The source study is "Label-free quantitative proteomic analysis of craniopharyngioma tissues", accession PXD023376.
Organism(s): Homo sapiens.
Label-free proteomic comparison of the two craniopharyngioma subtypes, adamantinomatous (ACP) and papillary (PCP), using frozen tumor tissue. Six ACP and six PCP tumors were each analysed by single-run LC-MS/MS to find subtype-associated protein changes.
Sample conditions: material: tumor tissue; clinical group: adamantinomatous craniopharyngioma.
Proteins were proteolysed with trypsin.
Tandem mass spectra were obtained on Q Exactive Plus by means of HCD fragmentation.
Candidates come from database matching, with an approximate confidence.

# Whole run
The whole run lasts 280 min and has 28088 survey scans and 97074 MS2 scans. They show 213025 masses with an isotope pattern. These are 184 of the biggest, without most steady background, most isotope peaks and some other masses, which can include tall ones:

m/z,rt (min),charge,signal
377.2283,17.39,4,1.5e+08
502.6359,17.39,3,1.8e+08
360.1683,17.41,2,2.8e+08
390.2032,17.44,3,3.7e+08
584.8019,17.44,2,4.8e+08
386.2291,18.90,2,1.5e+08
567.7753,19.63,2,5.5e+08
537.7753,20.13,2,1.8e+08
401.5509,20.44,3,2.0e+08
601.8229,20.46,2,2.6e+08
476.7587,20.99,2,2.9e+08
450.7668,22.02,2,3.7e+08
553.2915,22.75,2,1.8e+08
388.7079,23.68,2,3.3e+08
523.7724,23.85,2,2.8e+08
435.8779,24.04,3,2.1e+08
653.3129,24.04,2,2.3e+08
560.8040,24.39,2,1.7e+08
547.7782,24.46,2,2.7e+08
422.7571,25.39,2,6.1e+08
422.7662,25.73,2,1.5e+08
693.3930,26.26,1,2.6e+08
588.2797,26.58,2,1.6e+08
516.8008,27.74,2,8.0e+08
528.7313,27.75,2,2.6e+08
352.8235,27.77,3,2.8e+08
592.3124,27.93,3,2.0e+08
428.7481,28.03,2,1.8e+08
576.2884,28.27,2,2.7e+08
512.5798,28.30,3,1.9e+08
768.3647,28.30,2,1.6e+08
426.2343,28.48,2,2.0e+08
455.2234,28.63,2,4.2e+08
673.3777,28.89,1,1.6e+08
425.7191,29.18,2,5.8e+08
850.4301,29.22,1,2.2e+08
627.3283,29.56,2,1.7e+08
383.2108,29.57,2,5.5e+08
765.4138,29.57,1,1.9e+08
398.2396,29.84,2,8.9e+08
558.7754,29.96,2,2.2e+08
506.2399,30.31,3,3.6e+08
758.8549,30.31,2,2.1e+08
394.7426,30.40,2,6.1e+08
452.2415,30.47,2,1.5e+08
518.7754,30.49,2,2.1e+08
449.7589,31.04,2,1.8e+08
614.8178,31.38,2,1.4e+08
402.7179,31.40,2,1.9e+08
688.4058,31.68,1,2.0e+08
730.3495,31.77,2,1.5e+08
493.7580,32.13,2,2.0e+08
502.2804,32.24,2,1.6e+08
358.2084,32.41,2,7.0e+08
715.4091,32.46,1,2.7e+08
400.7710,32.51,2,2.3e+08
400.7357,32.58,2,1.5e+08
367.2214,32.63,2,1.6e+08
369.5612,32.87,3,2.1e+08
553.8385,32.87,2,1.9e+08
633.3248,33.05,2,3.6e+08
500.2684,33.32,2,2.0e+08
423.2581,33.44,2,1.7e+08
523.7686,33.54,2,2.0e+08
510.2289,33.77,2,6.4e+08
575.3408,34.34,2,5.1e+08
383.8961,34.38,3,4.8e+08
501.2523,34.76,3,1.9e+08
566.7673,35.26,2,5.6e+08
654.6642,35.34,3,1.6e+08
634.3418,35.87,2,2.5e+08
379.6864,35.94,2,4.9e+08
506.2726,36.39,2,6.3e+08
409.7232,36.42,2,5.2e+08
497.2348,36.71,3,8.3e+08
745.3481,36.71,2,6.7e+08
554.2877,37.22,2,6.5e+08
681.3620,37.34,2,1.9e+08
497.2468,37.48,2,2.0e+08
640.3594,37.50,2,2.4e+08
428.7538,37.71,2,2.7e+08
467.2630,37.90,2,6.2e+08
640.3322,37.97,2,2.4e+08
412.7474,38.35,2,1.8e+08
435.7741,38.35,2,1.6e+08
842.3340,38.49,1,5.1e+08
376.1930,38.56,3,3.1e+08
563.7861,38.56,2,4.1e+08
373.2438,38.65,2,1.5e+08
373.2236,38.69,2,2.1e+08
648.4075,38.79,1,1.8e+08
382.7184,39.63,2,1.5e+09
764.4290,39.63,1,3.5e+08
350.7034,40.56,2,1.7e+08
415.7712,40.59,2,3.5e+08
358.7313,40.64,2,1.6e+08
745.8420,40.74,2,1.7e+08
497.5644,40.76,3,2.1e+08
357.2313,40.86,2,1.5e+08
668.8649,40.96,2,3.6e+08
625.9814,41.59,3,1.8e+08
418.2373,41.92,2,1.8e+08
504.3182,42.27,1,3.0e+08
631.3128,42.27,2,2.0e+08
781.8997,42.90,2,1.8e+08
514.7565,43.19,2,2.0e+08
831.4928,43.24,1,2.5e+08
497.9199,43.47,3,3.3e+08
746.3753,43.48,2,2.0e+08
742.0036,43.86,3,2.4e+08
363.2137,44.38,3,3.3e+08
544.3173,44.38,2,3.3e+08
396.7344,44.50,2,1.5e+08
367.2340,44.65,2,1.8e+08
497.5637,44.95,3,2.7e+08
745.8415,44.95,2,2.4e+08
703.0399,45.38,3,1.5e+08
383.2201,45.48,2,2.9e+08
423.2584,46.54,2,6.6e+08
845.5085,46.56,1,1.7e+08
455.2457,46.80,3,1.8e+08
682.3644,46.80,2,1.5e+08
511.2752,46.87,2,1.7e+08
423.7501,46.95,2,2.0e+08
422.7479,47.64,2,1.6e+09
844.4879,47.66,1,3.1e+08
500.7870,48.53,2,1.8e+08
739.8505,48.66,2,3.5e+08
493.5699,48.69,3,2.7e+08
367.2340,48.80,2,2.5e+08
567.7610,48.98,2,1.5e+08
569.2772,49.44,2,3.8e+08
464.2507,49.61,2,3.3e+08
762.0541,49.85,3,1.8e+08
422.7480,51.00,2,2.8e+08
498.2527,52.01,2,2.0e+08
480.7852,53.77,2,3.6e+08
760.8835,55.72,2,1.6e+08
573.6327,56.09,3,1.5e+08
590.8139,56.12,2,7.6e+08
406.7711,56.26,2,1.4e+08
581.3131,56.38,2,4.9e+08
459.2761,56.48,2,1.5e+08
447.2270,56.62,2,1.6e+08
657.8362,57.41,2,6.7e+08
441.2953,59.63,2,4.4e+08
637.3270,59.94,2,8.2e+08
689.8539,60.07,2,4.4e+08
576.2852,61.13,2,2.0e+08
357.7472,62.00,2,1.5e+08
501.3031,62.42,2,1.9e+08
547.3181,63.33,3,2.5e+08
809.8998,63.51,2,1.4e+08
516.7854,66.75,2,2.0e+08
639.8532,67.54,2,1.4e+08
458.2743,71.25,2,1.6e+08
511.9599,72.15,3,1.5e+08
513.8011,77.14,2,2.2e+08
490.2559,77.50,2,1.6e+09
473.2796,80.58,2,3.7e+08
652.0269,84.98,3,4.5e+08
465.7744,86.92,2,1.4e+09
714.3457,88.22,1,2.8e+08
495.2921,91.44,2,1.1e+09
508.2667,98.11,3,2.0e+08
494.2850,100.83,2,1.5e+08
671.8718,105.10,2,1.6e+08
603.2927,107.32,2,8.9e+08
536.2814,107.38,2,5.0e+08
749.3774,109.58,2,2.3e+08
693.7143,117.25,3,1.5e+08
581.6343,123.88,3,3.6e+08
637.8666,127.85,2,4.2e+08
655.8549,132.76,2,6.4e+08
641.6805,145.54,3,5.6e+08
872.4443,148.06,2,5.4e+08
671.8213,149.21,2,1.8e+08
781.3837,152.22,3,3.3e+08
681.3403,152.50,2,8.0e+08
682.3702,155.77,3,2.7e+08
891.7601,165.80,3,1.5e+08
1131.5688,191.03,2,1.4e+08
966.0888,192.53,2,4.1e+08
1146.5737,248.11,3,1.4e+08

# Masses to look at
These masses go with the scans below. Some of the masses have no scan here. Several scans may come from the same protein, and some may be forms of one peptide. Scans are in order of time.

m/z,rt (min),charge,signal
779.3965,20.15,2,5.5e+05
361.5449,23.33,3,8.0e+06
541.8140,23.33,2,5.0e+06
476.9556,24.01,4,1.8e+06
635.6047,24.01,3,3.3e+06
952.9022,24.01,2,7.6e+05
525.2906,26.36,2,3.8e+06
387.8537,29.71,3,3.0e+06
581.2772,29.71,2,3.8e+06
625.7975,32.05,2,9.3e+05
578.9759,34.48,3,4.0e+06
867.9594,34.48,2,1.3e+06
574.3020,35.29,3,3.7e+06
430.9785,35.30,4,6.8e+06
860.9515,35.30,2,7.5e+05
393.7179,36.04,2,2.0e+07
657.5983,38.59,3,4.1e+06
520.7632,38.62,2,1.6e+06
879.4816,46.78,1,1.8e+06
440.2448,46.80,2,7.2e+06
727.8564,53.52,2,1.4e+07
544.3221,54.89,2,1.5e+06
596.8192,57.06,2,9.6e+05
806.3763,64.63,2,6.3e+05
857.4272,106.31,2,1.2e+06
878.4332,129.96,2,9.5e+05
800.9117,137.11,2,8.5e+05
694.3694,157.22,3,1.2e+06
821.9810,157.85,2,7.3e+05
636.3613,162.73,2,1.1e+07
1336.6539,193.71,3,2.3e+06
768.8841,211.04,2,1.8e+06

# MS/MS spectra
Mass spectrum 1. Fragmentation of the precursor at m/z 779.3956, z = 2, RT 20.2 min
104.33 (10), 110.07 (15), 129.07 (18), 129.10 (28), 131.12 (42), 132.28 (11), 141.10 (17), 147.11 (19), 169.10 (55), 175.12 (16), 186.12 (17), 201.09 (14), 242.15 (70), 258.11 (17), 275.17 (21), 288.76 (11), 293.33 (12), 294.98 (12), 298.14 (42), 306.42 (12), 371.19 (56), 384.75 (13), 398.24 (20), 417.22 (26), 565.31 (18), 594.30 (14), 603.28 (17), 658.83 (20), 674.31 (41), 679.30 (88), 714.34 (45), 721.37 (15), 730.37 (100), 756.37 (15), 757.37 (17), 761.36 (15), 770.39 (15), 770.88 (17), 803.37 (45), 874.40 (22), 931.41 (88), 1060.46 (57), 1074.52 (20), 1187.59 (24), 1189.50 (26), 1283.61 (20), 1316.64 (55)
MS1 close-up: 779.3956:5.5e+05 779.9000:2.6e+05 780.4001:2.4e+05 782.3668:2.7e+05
Top candidate: LQELEQQREEQK [0.90]
Protein: A-kinase anchor protein 17A (AKAP17A, Q02040)
Explained peaks: 147.11 -> y1, 275.17 -> y2, 1074.52 -> y8, 1187.59 -> y9, 594.30 -> y9++, 1316.64 -> y10, 658.83 -> y10++, 242.15 -> b2, 371.19 -> b3, 1283.61 -> b10, 129.10 -> y1-H2O, 714.34 -> y11-NH3++, 770.39 -> precursor-H2O++, 770.88 -> precursor-NH3++

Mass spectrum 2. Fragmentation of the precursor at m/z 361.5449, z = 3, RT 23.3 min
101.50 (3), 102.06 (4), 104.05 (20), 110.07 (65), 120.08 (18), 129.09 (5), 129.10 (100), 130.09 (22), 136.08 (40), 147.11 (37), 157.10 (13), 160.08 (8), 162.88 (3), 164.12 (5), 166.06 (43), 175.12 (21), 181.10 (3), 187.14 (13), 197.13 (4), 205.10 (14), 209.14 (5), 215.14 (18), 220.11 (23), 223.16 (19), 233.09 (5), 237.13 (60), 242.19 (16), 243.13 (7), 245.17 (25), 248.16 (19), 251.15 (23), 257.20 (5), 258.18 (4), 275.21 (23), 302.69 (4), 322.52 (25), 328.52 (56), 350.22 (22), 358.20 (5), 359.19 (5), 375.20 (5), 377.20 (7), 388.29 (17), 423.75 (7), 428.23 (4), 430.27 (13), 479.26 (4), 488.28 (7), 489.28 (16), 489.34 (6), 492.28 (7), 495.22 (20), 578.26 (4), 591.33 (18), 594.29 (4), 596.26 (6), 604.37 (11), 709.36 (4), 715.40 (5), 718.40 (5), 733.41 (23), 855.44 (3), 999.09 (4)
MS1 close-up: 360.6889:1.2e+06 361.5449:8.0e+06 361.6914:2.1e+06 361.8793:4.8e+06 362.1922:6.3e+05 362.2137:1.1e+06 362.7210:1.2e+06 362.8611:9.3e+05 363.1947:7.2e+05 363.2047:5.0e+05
Top candidate: VHLEDTLKK [0.99]
Protein: Laminin subunit alpha-4 (LAMA4, Q16363)
Explained peaks: 147.11 -> y1, 275.21 -> y2, 388.29 -> y3, 489.34 -> y4, 245.17 -> y4++, 604.37 -> y5, 302.69 -> y5++, 733.41 -> y6, 423.75 -> y7++, 492.28 -> y8++, 328.52 -> y8+++, 237.13 -> b2, 350.22 -> b3, 479.26 -> b4, 594.29 -> b5, 129.10 -> y1-H2O, 130.09 -> y1-NH3, 257.20 -> y2-H2O, 258.18 -> y2-NH3, 715.40 -> y6-H2O, 358.20 -> y6-H2O++, 209.14 -> a2, 495.22 -> internal HLED, 102.06 -> E immonium, 110.07 -> H immonium

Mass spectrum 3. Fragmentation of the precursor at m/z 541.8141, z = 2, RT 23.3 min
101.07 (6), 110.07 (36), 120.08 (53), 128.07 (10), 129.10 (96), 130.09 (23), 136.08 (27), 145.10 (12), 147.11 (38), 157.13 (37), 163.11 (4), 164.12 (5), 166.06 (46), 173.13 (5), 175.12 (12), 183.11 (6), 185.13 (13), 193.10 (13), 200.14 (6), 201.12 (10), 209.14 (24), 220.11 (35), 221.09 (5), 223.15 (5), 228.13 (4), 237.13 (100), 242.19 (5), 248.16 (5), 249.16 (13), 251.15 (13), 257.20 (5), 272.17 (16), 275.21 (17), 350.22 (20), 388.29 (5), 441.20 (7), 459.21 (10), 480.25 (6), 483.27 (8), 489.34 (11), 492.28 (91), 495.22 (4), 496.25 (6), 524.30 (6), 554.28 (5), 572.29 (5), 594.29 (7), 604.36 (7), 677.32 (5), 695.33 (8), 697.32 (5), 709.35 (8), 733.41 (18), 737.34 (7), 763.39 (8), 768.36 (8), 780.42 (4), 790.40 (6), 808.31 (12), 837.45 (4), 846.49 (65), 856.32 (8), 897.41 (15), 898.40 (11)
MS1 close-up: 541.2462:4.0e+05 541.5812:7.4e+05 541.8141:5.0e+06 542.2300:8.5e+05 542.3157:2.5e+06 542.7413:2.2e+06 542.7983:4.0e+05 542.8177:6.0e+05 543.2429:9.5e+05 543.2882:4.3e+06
The same neutral mass as scan 2, at another charge and at about the same time. Shared peaks include scan 2's b5, y1, y2, y3, y4, y5, y6 and y8++.
Top candidate: VHLEDTLKK [0.99]
Protein: Laminin subunit alpha-4 (LAMA4, Q16363)
Explained peaks: 147.11 -> y1, 275.21 -> y2, 388.29 -> y3, 489.34 -> y4, 604.36 -> y5, 733.41 -> y6, 846.49 -> y7, 492.28 -> y8++, 237.13 -> b2, 350.22 -> b3, 594.29 -> b5, 695.33 -> b6, 129.10 -> y1-H2O, 130.09 -> y1-NH3, 257.20 -> y2-H2O, 483.27 -> y8-H2O++, 677.32 -> b6-H2O, 790.40 -> b7-H2O, 209.14 -> a2, 223.15 -> internal HL-CO, 242.19 -> internal LK, 251.15 -> internal HL, 459.21 -> internal LEDT, 495.22 -> internal HLED, 110.07 -> H immonium

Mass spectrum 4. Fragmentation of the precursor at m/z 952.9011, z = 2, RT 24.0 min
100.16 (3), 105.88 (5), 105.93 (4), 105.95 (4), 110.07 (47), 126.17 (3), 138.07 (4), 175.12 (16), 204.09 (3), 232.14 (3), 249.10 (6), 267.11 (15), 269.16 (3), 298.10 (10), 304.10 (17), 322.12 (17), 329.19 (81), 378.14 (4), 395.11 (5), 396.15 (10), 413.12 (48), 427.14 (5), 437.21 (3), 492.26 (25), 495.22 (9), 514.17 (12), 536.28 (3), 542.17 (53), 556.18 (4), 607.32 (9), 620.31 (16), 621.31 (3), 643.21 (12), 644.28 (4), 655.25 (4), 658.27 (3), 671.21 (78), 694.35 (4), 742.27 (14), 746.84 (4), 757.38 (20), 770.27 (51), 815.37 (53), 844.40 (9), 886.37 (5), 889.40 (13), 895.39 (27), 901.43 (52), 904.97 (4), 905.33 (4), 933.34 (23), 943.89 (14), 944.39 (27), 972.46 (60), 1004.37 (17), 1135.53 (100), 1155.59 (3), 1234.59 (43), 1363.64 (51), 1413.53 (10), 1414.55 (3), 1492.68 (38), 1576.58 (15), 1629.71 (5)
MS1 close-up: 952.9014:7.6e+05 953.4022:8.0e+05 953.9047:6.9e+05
Top candidate: DC[+57.0215]HEEVYAGSHQYPGR [0.99]
Protein: Golgi resident protein GCP60 (ACBD3, Q9H3P7)
Explained peaks: 175.12 -> y1, 232.14 -> y2, 329.19 -> y3, 492.26 -> y4, 620.31 -> y5, 757.38 -> y6, 844.40 -> y7, 901.43 -> y8, 972.46 -> y9, 1135.53 -> y10, 1234.59 -> y11, 1363.64 -> y12, 1492.68 -> y13, 746.84 -> y13++, 815.37 -> y14++, 895.39 -> y15++, 413.12 -> b3, 542.17 -> b4, 671.21 -> b5, 770.27 -> b6, 933.34 -> b7, 1004.37 -> b8, 886.37 -> y15-H2O++, 395.11 -> b3-H2O, 514.17 -> a4, 643.21 -> a5, 943.89 -> precursor-H2O++, 944.39 -> precursor-NH3++, 249.10 -> internal HE-H2O, 267.11 -> internal HE, 298.10 -> internal C[+57.0215]H, 378.14 -> internal HEE-H2O, 396.15 -> internal HEE, 427.14 -> internal C[+57.0215]HE, 495.22 -> internal HEEV, 556.18 -> internal C[+57.0215]HEE, 110.07 -> H immonium

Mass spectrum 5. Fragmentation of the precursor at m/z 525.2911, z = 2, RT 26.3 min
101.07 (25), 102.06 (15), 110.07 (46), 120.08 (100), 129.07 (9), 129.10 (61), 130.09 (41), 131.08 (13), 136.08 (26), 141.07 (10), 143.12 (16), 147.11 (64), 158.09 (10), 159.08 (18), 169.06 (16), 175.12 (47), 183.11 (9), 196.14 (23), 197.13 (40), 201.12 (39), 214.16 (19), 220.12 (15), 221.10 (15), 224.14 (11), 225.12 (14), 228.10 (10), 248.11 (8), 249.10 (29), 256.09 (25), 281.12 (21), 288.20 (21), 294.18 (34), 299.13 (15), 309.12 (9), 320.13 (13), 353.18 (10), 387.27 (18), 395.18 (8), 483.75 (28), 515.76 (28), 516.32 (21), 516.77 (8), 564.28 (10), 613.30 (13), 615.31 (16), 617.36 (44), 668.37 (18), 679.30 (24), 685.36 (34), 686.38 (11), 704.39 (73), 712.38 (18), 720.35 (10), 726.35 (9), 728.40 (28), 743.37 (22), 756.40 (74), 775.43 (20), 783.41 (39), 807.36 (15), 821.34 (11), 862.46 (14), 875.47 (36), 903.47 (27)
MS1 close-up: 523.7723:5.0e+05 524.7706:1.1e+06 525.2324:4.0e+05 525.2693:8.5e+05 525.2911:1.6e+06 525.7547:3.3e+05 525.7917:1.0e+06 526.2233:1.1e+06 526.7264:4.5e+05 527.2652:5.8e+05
Top candidate: RQEISAAFK [0.40] or something else [0.60]
Protein: Annexin A5 (ANXA5, P08758), if the peptide is right
Explained peaks: 147.11 -> y1, 294.18 -> y2, 685.36 -> b6, 756.40 -> b7, 903.47 -> b8, 129.10 -> y1-H2O, 130.09 -> y1-NH3, 728.40 -> a7, 875.47 -> a8, 516.77 -> precursor-NH3++, 101.07 -> Q immonium, 102.06 -> E immonium, 120.08 -> F immonium

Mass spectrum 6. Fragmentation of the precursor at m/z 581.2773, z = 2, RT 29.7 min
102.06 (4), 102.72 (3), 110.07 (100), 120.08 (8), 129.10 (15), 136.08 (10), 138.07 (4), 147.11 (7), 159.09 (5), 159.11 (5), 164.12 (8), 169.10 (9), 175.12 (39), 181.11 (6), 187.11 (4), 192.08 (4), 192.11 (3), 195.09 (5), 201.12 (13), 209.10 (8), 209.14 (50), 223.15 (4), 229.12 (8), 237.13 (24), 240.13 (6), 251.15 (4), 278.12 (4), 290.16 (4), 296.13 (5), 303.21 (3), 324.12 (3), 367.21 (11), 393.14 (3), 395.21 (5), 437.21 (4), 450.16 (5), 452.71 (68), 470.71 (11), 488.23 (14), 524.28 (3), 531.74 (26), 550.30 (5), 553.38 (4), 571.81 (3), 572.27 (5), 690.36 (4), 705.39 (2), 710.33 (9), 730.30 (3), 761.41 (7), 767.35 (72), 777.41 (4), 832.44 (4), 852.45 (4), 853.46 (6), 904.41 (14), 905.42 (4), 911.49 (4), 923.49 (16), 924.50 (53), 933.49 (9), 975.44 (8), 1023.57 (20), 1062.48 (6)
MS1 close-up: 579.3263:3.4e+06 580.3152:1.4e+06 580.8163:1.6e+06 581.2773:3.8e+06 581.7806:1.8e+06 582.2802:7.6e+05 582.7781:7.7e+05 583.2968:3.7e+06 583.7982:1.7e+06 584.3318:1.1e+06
Top candidate: VSAHGC[+57.0215]LFDR [0.99]
Protein: Receptor-type tyrosine-protein phosphatase-like N (PTPRN, Q16849)
Explained peaks: 175.12 -> y1, 437.21 -> y3, 550.30 -> y4, 710.33 -> y5, 767.35 -> y6, 904.41 -> y7, 452.71 -> y7++, 975.44 -> y8, 488.23 -> y8++, 1062.48 -> y9, 531.74 -> y9++, 187.11 -> b2, 395.21 -> b4, 169.10 -> b2-H2O, 240.13 -> b3-H2O, 159.11 -> a2, 367.21 -> a4, 572.27 -> precursor-H2O++, 181.11 -> internal AH-CO, 195.09 -> internal HG, 209.10 -> internal AH, 278.12 -> internal SAH-H2O, 296.13 -> internal SAH, 110.07 -> H immonium, 120.08 -> F immonium

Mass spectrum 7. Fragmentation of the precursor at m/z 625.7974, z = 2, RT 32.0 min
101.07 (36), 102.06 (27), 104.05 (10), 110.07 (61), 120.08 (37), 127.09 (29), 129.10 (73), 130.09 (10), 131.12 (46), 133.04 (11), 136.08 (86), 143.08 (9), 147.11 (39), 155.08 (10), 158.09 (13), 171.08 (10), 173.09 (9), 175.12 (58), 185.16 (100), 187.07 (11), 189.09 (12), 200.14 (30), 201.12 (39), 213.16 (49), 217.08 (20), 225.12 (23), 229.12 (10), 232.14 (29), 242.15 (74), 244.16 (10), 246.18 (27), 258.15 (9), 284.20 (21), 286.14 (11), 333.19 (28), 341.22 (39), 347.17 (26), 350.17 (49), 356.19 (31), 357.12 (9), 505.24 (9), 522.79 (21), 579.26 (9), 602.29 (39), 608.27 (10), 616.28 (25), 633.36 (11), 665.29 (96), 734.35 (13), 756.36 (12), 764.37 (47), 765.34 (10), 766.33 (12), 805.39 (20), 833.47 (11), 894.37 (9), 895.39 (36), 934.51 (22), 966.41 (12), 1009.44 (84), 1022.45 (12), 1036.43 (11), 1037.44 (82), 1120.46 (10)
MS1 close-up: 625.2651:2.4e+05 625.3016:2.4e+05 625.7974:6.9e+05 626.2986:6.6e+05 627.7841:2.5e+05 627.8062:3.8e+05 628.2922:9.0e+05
Top candidate: IQNMVGSC[+57.0215]DVK [0.99]
Protein: TATA-box-binding protein (TBP, P20226)
Explained peaks: 147.11 -> y1, 246.18 -> y2, 608.27 -> y5, 665.29 -> y6, 764.37 -> y7, 895.39 -> y8, 1009.44 -> y9, 242.15 -> b2, 356.19 -> b3, 129.10 -> y1-H2O, 130.09 -> y1-NH3, 1120.46 -> y10-NH3, 225.12 -> b2-NH3, 101.07 -> Q immonium, 104.05 -> M immonium, 133.04 -> C(cam) immonium

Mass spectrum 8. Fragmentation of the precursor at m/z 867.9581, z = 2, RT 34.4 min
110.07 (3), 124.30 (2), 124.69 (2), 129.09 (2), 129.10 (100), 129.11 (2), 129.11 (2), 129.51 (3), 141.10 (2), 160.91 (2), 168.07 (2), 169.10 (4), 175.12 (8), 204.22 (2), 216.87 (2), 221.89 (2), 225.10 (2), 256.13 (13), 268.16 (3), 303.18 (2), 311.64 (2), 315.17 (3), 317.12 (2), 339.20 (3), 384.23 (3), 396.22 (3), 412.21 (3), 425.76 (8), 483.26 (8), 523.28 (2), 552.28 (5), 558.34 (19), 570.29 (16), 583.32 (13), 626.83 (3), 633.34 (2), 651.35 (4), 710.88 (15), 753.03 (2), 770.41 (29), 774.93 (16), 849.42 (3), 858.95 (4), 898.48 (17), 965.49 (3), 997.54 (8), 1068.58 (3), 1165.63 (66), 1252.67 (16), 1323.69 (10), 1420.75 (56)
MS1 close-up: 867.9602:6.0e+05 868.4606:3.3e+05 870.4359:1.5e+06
Top candidate: GEKPASPAVQPDAALQR [0.99]
Protein: Receptor-type tyrosine-protein phosphatase-like N (PTPRN, Q16849)
Explained peaks: 175.12 -> y1, 303.18 -> y2, 558.34 -> y5, 770.41 -> y7, 898.48 -> y8, 997.54 -> y9, 1068.58 -> y10, 1165.63 -> y11, 583.32 -> y11++, 1252.67 -> y12, 626.83 -> y12++, 1323.69 -> y13, 1420.75 -> y14, 710.88 -> y14++, 774.93 -> y15++, 315.17 -> b3, 412.21 -> b4, 483.26 -> b5, 570.29 -> b6, 965.49 -> b10, 552.28 -> b6-H2O, 858.95 -> precursor-H2O++, 141.10 -> internal PA-CO, 169.10 -> internal PA, 256.13 -> internal PAS, 268.16 -> internal PAV, 396.22 -> internal PAVQ, 129.11 -> R immonium

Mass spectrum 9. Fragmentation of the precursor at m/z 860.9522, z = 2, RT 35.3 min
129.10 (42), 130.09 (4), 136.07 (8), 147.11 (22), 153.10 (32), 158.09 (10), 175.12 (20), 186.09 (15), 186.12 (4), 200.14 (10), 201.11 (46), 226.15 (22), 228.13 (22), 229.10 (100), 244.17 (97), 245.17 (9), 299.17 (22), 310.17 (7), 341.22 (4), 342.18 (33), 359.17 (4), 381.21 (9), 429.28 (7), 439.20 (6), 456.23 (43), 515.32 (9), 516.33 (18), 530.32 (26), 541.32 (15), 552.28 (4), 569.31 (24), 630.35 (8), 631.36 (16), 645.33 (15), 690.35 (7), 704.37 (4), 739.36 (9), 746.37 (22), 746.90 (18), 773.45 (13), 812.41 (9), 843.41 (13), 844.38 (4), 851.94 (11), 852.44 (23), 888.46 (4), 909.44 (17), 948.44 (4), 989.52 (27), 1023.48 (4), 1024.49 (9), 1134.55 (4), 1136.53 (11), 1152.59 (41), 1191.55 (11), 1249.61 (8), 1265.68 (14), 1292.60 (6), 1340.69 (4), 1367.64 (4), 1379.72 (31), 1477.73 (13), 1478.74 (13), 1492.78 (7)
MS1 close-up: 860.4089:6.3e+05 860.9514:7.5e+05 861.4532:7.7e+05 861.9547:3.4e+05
Top candidate: PMINLYTDKDTGKPK [0.99]
Protein: TATA-binding protein-associated factor 2N (TAF15, Q92804)
Explained peaks: 147.11 -> y1, 244.17 -> y2, 429.28 -> y4, 530.32 -> y5, 773.45 -> y7, 888.46 -> y8, 989.52 -> y9, 1152.59 -> y10, 1265.68 -> y11, 1379.72 -> y12, 690.35 -> y12++, 1492.78 -> y13, 746.90 -> y13++, 812.41 -> y14++, 229.10 -> b2, 342.18 -> b3, 456.23 -> b4, 569.31 -> b5, 948.44 -> b8, 1191.55 -> b10, 1292.60 -> b11, 1477.73 -> b13, 739.36 -> b13++, 129.10 -> y1-H2O, 130.09 -> y1-NH3, 226.15 -> y2-H2O, 1134.55 -> y10-H2O, 439.20 -> b4-NH3, 552.28 -> b5-NH3, 201.11 -> a2, 541.32 -> a5, 851.94 -> precursor-H2O++, 852.44 -> precursor-NH3++, 186.12 -> internal GK, 200.14 -> internal IN-CO, 228.13 -> internal IN, 341.22 -> internal INL, 359.17 -> internal MIN, 136.07 -> Y immonium, 1478.74 -> b13 iso1

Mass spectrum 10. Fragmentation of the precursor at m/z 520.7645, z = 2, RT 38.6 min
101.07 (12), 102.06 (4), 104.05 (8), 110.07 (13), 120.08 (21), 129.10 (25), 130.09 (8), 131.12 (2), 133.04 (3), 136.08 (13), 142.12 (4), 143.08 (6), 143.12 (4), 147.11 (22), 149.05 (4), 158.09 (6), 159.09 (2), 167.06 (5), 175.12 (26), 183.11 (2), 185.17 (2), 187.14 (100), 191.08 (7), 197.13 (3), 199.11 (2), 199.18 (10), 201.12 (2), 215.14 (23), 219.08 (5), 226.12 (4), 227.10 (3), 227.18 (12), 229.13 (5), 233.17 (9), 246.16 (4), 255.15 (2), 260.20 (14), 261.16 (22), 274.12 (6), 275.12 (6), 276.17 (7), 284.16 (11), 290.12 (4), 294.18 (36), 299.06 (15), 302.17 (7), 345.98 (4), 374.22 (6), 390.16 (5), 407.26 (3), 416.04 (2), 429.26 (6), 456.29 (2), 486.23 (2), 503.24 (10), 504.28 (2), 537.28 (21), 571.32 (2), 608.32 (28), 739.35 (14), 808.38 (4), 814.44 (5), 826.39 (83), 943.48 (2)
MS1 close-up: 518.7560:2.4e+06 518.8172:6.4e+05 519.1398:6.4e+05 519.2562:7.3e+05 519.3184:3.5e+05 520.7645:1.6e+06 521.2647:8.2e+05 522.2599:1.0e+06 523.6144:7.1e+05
Top candidate: TLSMAYAGAR [0.99]
Protein: Malate dehydrogenase, mitochondrial (MDH2, P40926)
Explained peaks: 175.12 -> y1, 246.16 -> y2, 374.22 -> y4, 537.28 -> y5, 608.32 -> y6, 739.35 -> y7, 826.39 -> y8, 215.14 -> b2, 302.17 -> b3, 158.09 -> y1-NH3, 229.13 -> y2-NH3, 808.38 -> y8-H2O, 197.13 -> b2-H2O, 284.16 -> b3-H2O, 486.23 -> b5-H2O, 187.14 -> a2, 183.11 -> internal LS-H2O, 191.08 -> internal SM-CO, 201.12 -> internal LS, 219.08 -> internal SM, 290.12 -> internal SMA, 104.05 -> M immonium, 136.08 -> Y immonium

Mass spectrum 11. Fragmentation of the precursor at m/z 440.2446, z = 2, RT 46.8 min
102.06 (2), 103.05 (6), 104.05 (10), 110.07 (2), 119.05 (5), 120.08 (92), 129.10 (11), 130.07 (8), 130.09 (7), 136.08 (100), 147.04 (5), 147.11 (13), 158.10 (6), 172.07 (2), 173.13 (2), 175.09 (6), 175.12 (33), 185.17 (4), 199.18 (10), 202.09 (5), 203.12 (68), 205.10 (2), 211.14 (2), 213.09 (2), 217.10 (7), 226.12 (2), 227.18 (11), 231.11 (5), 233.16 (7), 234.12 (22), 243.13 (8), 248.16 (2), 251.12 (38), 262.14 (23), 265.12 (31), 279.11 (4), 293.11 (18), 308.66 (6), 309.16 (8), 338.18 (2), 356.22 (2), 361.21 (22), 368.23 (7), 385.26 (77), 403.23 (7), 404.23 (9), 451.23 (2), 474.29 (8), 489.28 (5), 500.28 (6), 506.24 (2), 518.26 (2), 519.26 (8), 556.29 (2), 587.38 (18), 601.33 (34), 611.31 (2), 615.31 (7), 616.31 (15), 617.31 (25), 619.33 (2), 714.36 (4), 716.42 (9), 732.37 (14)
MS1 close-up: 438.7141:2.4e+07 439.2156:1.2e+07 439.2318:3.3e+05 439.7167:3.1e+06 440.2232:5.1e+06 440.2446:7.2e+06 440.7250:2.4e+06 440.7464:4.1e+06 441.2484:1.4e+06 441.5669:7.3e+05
Top candidate: YELIVDK [0.99]
Protein: Laminin subunit alpha-4 (LAMA4, Q16363)
Explained peaks: 147.11 -> y1, 262.14 -> y2, 361.21 -> y3, 474.29 -> y4, 587.38 -> y5, 716.42 -> y6, 293.11 -> b2, 129.10 -> y1-H2O, 130.09 -> y1-NH3, 265.12 -> a2, 356.22 -> internal ELI, 102.06 -> E immonium, 136.08 -> Y immonium

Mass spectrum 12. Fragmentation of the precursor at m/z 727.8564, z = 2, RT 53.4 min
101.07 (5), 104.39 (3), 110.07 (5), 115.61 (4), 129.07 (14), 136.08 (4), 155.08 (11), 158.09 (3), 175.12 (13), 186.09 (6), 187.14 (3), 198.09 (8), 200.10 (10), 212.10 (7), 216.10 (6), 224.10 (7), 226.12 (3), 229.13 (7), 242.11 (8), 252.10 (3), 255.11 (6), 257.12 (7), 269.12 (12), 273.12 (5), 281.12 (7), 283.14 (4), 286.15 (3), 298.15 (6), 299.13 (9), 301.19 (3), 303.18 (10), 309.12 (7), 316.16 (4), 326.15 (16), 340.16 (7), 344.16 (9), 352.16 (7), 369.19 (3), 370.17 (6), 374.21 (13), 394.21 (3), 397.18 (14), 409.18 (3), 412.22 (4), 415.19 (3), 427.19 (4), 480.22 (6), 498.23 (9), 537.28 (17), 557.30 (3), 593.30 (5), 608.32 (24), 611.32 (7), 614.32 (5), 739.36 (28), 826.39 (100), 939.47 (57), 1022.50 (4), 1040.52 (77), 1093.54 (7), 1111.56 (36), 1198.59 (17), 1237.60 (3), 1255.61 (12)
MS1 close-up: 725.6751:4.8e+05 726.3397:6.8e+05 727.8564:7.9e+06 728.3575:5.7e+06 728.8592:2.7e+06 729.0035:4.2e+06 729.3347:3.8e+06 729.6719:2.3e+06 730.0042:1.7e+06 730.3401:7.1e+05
Relative to scan 10, the neutral mass is about 414.18 Da heavier. The peaks in common include scan 10's y1, y4, y5, y6, y7 and y8.
Top candidate: AGAGSATLSMAYAGAR [0.99]
Protein: Malate dehydrogenase, mitochondrial (MDH2, P40926)
Explained peaks: 175.12 -> y1, 303.18 -> y3, 374.21 -> y4, 537.28 -> y5, 608.32 -> y6, 739.36 -> y7, 826.39 -> y8, 939.47 -> y9, 1040.52 -> y10, 1111.56 -> y11, 1198.59 -> y12, 1255.61 -> y13, 129.07 -> b2, 200.10 -> b3, 257.12 -> b4, 344.16 -> b5, 415.19 -> b6, 158.09 -> y1-NH3, 229.13 -> y2-NH3, 286.15 -> y3-NH3, 1022.50 -> y10-H2O, 1093.54 -> y11-H2O, 1237.60 -> y13-H2O, 326.15 -> b5-H2O, 397.18 -> b6-H2O, 498.23 -> b7-H2O, 611.32 -> b8-H2O, 101.07 -> a2, 316.16 -> a5, 186.09 -> internal GAG, 198.09 -> internal AGS-H2O, 216.10 -> internal AGS, 273.12 -> internal GAGS, 136.08 -> Y immonium

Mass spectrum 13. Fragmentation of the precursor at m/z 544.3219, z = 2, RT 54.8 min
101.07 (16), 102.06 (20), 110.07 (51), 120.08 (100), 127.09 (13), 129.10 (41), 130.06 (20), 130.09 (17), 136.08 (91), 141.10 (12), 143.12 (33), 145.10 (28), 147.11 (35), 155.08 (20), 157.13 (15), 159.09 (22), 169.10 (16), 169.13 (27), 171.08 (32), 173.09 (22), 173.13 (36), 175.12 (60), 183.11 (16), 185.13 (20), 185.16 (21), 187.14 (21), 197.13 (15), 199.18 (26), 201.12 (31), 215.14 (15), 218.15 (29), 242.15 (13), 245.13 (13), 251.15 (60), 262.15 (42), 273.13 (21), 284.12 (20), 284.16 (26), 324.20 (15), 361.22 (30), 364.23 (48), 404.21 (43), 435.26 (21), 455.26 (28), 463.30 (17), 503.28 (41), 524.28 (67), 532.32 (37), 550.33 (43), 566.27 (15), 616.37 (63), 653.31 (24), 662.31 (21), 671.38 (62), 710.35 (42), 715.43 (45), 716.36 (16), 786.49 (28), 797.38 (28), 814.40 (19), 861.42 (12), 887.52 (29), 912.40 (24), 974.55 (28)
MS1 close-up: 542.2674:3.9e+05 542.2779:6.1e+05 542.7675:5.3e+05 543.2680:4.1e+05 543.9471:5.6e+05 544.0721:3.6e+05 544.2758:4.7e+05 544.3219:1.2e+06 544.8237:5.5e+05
Top candidate: LSTAVLVGEAK [0.99]
Protein: Methylmalonate-semialdehyde/malonate-semialdehyde dehydrogenase [acylating], mitochondrial (ALDH6A1, Q02252)
Explained peaks: 147.11 -> y1, 218.15 -> y2, 404.21 -> y4, 503.28 -> y5, 616.37 -> y6, 715.43 -> y7, 887.52 -> y9, 974.55 -> y10, 201.12 -> b2, 129.10 -> y1-H2O, 130.09 -> y1-NH3, 435.26 -> y9-H2O++, 183.11 -> b2-H2O, 284.16 -> b3-H2O, 173.13 -> a2, 102.06 -> E immonium

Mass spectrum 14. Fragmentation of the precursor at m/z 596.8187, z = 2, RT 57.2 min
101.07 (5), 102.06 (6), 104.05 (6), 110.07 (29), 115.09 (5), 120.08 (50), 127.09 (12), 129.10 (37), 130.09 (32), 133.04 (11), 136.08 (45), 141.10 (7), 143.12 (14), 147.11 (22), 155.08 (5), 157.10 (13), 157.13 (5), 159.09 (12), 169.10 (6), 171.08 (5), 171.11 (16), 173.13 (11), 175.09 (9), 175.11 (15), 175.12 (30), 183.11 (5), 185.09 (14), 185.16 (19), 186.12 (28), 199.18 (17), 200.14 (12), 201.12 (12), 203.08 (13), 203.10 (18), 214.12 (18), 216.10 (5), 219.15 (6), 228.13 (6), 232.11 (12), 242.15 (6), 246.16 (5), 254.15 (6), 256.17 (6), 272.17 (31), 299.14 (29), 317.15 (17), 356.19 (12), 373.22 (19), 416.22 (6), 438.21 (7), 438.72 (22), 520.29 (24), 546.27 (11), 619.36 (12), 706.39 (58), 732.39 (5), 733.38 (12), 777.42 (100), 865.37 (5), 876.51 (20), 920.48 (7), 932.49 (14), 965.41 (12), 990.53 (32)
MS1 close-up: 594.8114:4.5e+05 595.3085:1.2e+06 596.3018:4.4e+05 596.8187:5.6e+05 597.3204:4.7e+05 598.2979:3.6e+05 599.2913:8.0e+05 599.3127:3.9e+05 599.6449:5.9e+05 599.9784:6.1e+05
Top candidate: TTNVASVFPTR [0.99]
Protein: Glycerophosphoinositol inositolphosphodiesterase GDPD2 (GDPD2, Q9HCC8)
Explained peaks: 175.12 -> y1, 373.22 -> y3, 520.29 -> y4, 619.36 -> y5, 706.39 -> y6, 777.42 -> y7, 876.51 -> y8, 990.53 -> y9, 203.10 -> b2, 317.15 -> b3, 416.22 -> b4, 356.19 -> y3-NH3, 185.09 -> b2-H2O, 299.14 -> b3-H2O, 175.11 -> a2, 143.12 -> internal VA-CO, 171.11 -> internal VA, 186.12 -> internal NV-CO, 214.12 -> internal NV, 216.10 -> internal TN, 120.08 -> F immonium

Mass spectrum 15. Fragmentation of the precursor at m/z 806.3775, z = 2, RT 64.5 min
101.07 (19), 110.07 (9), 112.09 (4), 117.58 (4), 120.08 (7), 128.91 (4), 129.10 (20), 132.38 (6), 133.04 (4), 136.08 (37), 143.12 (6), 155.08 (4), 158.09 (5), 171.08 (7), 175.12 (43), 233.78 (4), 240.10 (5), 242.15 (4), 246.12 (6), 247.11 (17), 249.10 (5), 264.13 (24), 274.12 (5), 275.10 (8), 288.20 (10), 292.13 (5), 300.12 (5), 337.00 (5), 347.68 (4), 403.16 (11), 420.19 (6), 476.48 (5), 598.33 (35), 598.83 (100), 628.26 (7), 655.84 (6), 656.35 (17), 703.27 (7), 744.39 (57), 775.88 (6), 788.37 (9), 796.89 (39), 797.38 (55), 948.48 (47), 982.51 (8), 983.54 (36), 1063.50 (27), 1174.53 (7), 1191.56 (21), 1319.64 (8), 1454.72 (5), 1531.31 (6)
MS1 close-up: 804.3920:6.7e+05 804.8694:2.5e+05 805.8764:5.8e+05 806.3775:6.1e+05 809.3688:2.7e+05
Top candidate: QYQQDGFPETELR at M+1 [0.99]
Protein: Mucolipin-3 (MCOLN3, Q8TDD5)
Explained peaks: 175.12 -> y1, 288.20 -> y2, 744.39 -> y6, 948.48 -> y8, 1063.50 -> y9, 1191.56 -> y10, 1319.64 -> y11, 292.13 -> b2, 420.19 -> b3, 158.09 -> y1-NH3, 1174.53 -> y10-NH3, 274.12 -> b2-H2O, 275.10 -> b2-NH3, 403.16 -> b3-NH3, 703.27 -> b6-NH3, 101.07 -> a1, 264.13 -> a2, 112.09 -> R-NH3 immonium, 120.08 -> F immonium, 136.08 -> Y immonium

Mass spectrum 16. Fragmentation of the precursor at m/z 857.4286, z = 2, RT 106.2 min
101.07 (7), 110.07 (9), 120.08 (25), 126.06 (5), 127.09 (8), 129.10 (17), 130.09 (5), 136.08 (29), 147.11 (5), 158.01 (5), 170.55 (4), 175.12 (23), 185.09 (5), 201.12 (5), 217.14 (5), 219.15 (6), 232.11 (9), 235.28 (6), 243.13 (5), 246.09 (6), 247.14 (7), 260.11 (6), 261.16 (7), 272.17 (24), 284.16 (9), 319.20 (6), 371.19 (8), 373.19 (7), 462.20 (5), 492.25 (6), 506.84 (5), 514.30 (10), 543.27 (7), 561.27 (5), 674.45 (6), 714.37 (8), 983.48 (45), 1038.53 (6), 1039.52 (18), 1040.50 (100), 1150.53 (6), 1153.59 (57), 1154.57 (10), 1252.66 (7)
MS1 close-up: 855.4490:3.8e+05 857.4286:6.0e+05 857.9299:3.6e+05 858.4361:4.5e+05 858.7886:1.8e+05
Top candidate: TSLC[+57.0215]VLGPGDEAPLER [0.90]
Protein: Dysferlin (DYSF, O75923)
Explained peaks: 175.12 -> y1, 514.30 -> y4, 714.37 -> y6, 983.48 -> y9, 492.25 -> y9++, 1040.50 -> y10, 1153.59 -> y11, 1252.66 -> y12, 462.20 -> b4, 561.27 -> b5, 284.16 -> b3-H2O, 543.27 -> b5-H2O, 201.12 -> internal SL, 232.11 -> internal C[+57.0215]V-CO, 243.13 -> internal LE, 260.11 -> internal C[+57.0215]V, 373.19 -> internal LC[+57.0215]V

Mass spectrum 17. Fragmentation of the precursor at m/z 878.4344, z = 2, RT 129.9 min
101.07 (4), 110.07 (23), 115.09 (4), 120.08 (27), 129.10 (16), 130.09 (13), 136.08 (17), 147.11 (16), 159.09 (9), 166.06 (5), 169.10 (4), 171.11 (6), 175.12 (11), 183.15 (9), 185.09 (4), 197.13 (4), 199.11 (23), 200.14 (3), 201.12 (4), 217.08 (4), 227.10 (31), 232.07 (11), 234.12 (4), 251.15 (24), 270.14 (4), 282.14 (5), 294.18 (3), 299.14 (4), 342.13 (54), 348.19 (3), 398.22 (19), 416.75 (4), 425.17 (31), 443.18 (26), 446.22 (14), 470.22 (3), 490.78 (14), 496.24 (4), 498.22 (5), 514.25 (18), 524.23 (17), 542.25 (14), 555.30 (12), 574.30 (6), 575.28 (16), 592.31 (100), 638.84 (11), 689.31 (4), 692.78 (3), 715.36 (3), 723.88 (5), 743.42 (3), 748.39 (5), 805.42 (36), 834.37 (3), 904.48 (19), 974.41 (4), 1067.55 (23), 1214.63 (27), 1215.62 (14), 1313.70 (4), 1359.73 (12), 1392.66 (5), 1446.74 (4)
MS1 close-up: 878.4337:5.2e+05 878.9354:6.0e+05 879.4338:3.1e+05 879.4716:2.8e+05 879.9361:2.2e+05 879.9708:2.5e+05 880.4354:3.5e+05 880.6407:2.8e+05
Top candidate: PEDTVFYVGGVPSNFK [0.99]
Protein: Laminin subunit alpha-4 (LAMA4, Q16363)
Explained peaks: 147.11 -> y1, 294.18 -> y2, 592.31 -> y5, 748.39 -> y7, 805.42 -> y8, 904.48 -> y9, 1067.55 -> y10, 1214.63 -> y11, 1313.70 -> y12, 227.10 -> b2, 342.13 -> b3, 443.18 -> b4, 542.25 -> b5, 689.31 -> b6, 129.10 -> y1-H2O, 130.09 -> y1-NH3, 574.30 -> y5-H2O, 575.28 -> y5-NH3, 425.17 -> b4-H2O, 524.23 -> b5-H2O, 834.37 -> b7-H2O, 199.11 -> a2, 514.25 -> a5, 185.09 -> internal PS, 197.13 -> internal VP, 201.12 -> internal TV, 217.08 -> internal DT, 299.14 -> internal PSN, 348.19 -> internal TVF, 120.08 -> F immonium, 136.08 -> Y immonium

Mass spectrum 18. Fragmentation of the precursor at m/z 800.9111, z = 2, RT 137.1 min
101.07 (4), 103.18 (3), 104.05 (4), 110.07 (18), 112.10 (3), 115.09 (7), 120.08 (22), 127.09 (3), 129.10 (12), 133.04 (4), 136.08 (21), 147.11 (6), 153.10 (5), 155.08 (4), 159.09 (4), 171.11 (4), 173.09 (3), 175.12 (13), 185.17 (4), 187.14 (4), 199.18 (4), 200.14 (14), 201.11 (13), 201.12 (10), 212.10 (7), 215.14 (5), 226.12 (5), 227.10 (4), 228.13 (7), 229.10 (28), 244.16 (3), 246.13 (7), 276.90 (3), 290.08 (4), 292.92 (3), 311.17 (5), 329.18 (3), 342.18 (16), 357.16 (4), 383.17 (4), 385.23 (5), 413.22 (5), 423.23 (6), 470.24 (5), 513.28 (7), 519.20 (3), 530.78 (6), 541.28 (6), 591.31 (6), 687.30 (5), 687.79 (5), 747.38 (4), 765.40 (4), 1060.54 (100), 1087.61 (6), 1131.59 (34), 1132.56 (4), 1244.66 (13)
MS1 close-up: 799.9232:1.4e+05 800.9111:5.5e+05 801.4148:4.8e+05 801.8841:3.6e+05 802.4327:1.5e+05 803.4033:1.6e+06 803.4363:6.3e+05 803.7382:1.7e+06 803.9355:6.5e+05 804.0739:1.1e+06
Top candidate: GAPMLAPENTLMSLR [0.90]
Protein: Glycerophosphoinositol inositolphosphodiesterase GDPD2 (GDPD2, Q9HCC8)
Explained peaks: 175.12 -> y1, 1060.54 -> y9, 530.78 -> y9++, 1131.59 -> y10, 1244.66 -> y11, 226.12 -> b3, 357.16 -> b4, 470.24 -> b5, 541.28 -> b6, 101.07 -> a2, 513.28 -> a6, 311.17 -> internal NTL-H2O, 329.18 -> internal NTL, 342.18 -> internal PML, 413.22 -> internal APML, 104.05 -> M immonium

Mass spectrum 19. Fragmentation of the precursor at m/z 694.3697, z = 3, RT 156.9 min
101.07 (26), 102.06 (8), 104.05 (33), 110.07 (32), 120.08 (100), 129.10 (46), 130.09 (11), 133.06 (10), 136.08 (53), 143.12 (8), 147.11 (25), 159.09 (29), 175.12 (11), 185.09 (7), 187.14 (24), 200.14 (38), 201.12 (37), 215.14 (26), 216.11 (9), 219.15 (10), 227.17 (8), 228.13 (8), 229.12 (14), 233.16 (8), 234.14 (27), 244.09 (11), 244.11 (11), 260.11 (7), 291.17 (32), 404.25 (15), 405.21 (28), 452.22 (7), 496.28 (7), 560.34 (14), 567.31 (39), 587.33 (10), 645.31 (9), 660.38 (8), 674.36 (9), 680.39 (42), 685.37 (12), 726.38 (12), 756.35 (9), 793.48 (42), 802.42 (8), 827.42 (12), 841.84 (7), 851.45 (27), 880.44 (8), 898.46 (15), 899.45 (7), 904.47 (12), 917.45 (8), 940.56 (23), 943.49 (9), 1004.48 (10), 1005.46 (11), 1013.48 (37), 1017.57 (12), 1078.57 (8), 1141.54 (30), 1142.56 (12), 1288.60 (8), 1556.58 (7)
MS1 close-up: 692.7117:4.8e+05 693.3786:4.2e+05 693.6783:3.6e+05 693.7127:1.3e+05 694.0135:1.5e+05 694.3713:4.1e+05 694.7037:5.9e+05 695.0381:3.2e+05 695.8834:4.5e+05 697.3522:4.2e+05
Top candidate: RPELTETADQFILYLGSK [0.99]
Protein: Laminin subunit alpha-4 (LAMA4, Q16363)
Explained peaks: 147.11 -> y1, 234.14 -> y2, 291.17 -> y3, 404.25 -> y4, 567.31 -> y5, 680.39 -> y6, 793.48 -> y7, 940.56 -> y8, 496.28 -> b4, 726.38 -> b6, 827.42 -> b7, 898.46 -> b8, 1013.48 -> b9, 1141.54 -> b10, 1288.60 -> b11, 129.10 -> y1-H2O, 130.09 -> y1-NH3, 405.21 -> b7-H2O++, 880.44 -> b8-H2O, 187.14 -> internal LT-CO, 215.14 -> internal LT, 227.17 -> internal IL, 244.09 -> internal DQ, 101.07 -> Q immonium, 102.06 -> E immonium, 120.08 -> F immonium, 136.08 -> Y immonium

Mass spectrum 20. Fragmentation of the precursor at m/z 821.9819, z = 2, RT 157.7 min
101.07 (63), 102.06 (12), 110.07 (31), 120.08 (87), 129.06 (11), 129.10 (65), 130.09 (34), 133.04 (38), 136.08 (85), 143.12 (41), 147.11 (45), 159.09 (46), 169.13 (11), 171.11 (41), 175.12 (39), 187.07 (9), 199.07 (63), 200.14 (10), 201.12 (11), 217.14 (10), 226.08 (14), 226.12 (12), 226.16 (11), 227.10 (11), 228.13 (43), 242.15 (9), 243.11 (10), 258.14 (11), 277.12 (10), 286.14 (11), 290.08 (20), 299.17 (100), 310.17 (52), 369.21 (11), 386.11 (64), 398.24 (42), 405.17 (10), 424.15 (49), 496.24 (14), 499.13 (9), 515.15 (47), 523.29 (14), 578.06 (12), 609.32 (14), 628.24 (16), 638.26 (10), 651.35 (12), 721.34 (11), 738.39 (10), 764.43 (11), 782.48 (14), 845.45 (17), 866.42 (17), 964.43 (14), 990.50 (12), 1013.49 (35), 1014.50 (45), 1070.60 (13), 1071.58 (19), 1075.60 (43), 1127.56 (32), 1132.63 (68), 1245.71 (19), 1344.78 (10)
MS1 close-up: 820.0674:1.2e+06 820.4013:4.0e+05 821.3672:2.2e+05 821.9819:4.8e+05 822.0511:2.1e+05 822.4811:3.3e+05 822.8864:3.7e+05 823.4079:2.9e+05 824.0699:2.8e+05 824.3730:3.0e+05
Top candidate: GIQVLGPTLIQTFQK [0.99]
Protein: Transmembrane protein 130 (TMEM130, Q8N3G9)
Explained peaks: 147.11 -> y1, 523.29 -> y4, 651.35 -> y5, 764.43 -> y6, 1075.60 -> y9, 1132.63 -> y10, 1245.71 -> y11, 1344.78 -> y12, 171.11 -> b2, 299.17 -> b3, 398.24 -> b4, 129.10 -> y1-H2O, 130.09 -> y1-NH3, 258.14 -> y2-NH3, 143.12 -> a2, 369.21 -> internal LGPT, 101.07 -> Q immonium, 120.08 -> F immonium

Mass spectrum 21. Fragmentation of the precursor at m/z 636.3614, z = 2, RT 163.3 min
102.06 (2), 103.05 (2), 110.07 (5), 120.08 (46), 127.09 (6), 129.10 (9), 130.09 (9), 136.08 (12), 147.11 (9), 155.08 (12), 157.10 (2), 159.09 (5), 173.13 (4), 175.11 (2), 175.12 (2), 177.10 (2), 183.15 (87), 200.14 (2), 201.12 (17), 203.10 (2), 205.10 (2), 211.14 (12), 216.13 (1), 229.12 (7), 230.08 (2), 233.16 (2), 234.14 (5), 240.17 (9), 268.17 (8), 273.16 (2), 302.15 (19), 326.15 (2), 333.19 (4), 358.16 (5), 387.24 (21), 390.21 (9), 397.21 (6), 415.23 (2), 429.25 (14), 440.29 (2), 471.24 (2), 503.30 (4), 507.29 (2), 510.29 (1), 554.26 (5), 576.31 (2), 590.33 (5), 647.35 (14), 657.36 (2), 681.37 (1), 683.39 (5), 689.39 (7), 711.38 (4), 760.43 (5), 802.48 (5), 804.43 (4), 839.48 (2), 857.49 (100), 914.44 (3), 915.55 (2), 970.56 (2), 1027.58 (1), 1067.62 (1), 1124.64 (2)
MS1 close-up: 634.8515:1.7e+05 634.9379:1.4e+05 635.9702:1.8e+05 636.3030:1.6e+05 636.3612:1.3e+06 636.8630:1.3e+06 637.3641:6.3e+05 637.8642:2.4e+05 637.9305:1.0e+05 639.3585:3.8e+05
Top candidate: FGPIPLGSLGWK [0.99]
Protein: NADH dehydrogenase [ubiquinone] 1 alpha subcomplex subunit 9, mitochondrial (NDUFA9, Q16795)
Explained peaks: 147.11 -> y1, 333.19 -> y2, 390.21 -> y3, 503.30 -> y4, 590.33 -> y5, 647.35 -> y6, 760.43 -> y7, 857.49 -> y8, 429.25 -> y8++, 970.56 -> y9, 1067.62 -> y10, 1124.64 -> y11, 205.10 -> b2, 302.15 -> b3, 415.23 -> b4, 129.10 -> y1-H2O, 130.09 -> y1-NH3, 839.48 -> y8-H2O, 177.10 -> a2, 387.24 -> a4, 127.09 -> internal GP-CO, 155.08 -> internal GP, 173.13 -> internal SL-CO, 183.15 -> internal PI-CO, 201.12 -> internal SL, 211.14 -> internal PI, 268.17 -> internal GPI, 120.08 -> F immonium, 159.09 -> W immonium

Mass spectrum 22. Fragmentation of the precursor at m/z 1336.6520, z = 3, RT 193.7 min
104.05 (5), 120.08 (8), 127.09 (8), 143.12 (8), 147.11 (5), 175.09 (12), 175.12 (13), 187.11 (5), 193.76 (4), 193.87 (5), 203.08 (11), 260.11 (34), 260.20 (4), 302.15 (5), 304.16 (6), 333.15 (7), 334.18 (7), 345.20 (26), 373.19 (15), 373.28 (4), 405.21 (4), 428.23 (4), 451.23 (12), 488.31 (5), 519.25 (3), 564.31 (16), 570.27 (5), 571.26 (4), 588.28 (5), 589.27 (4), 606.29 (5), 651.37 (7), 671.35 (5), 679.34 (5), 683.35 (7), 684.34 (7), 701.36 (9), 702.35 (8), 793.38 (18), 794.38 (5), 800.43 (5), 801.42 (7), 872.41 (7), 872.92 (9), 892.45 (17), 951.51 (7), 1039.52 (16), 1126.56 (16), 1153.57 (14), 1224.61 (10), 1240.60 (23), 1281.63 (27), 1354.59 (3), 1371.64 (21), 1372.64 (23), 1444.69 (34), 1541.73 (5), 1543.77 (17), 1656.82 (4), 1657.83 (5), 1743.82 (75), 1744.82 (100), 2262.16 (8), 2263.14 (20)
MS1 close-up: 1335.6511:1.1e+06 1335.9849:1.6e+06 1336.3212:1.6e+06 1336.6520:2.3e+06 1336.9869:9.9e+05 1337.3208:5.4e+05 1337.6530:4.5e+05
Top candidate: no confident match

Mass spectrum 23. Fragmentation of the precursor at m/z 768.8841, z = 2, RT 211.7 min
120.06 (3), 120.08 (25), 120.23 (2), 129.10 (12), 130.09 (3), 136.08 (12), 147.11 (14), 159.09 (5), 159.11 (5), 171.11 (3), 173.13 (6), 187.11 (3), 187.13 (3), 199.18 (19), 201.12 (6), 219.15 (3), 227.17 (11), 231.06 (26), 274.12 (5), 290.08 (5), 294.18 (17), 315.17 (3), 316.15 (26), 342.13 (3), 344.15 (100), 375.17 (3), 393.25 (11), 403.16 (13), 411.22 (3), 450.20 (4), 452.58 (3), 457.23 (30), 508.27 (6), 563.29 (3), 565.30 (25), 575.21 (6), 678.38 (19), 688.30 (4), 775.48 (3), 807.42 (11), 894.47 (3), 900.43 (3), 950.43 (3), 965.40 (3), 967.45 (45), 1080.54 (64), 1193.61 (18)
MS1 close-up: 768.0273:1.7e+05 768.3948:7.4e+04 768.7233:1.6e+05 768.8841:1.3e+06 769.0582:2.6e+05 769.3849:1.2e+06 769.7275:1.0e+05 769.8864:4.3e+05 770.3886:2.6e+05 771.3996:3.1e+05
Top candidate: DDIIIC[+57.0215]EIGDVFK [0.99]
Protein: Sorting and assembly machinery component 50 homolog (SAMM50, Q9Y512)
Explained peaks: 147.11 -> y1, 294.18 -> y2, 393.25 -> y3, 508.27 -> y4, 565.30 -> y5, 678.38 -> y6, 807.42 -> y7, 967.45 -> y8, 1080.54 -> y9, 1193.61 -> y10, 231.06 -> b2, 344.15 -> b3, 457.23 -> b4, 129.10 -> y1-H2O, 130.09 -> y1-NH3, 950.43 -> y8-NH3, 316.15 -> a3, 171.11 -> internal IG, 199.18 -> internal II-CO, 227.17 -> internal II, 274.12 -> internal IC[+57.0215], 290.08 -> internal C[+57.0215]E, 403.16 -> internal IC[+57.0215]E, 120.08 -> F immonium

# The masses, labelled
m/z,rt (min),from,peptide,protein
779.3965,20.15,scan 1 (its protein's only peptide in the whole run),LQELEQQREEQK,AKAP17A (rests on one peptide)
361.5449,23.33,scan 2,VHLEDTLKK,LAMA4
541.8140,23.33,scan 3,VHLEDTLKK,LAMA4
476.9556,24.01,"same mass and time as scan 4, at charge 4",DC[+57.0215]HEEVYAGSHQYPGR,ACBD3
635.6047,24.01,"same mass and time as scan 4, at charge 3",DC[+57.0215]HEEVYAGSHQYPGR,ACBD3
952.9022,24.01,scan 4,DC[+57.0215]HEEVYAGSHQYPGR,ACBD3
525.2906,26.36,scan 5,RQEISAAFK (only a guess),"ANXA5, if the peptide is right"
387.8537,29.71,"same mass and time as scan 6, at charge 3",VSAHGC[+57.0215]LFDR,PTPRN
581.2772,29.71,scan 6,VSAHGC[+57.0215]LFDR,PTPRN
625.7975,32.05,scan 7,IQNMVGSC[+57.0215]DVK,TBP
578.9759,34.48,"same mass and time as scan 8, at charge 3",GEKPASPAVQPDAALQR,PTPRN
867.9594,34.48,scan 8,GEKPASPAVQPDAALQR,PTPRN
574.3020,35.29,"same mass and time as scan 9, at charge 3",PMINLYTDKDTGKPK,TAF15
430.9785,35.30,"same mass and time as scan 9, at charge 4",PMINLYTDKDTGKPK,TAF15
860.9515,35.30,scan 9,PMINLYTDKDTGKPK,TAF15
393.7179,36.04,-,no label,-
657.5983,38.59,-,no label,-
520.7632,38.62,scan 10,TLSMAYAGAR,MDH2
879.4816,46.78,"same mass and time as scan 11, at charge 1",YELIVDK,LAMA4
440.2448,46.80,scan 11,YELIVDK,LAMA4
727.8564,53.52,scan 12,AGAGSATLSMAYAGAR,MDH2
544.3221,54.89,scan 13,LSTAVLVGEAK,ALDH6A1
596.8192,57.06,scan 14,TTNVASVFPTR,GDPD2
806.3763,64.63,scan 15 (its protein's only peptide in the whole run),QYQQDGFPETELR at M+1,MCOLN3 (rests on one peptide)
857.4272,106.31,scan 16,TSLC[+57.0215]VLGPGDEAPLER,DYSF
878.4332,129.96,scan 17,PEDTVFYVGGVPSNFK,LAMA4
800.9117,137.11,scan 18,GAPMLAPENTLMSLR,GDPD2
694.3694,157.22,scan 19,RPELTETADQFILYLGSK,LAMA4
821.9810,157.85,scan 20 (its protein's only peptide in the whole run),GIQVLGPTLIQTFQK,TMEM130 (rests on one peptide)
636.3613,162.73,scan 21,FGPIPLGSLGWK,NDUFA9
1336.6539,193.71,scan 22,no label,-
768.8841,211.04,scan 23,DDIIIC[+57.0215]EIGDVFK,SAMM50

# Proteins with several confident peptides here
- Scans 2, 3, 11, 17 and 19: 4 peptides of Laminin subunit alpha-4 (LAMA4, Q16363). These scans cover residues 871-888, 977-992, 1120-1128 and 1324-1330 of its 1823 residues.
- Scans 6 and 8: 2 peptides of Receptor-type tyrosine-protein phosphatase-like N (PTPRN, Q16849). These scans cover residues 35-44 and 321-337 of its 979 residues.
- Scans 10 and 12: 2 peptides of Malate dehydrogenase, mitochondrial (MDH2, P40926). These scans cover residues 242-257 of its 338 residues.
- Scans 14 and 18: 2 peptides of Glycerophosphoinositol inositolphosphodiesterase GDPD2 (GDPD2, Q9HCC8). These scans cover residues 231-245 and 278-288 of its 539 residues.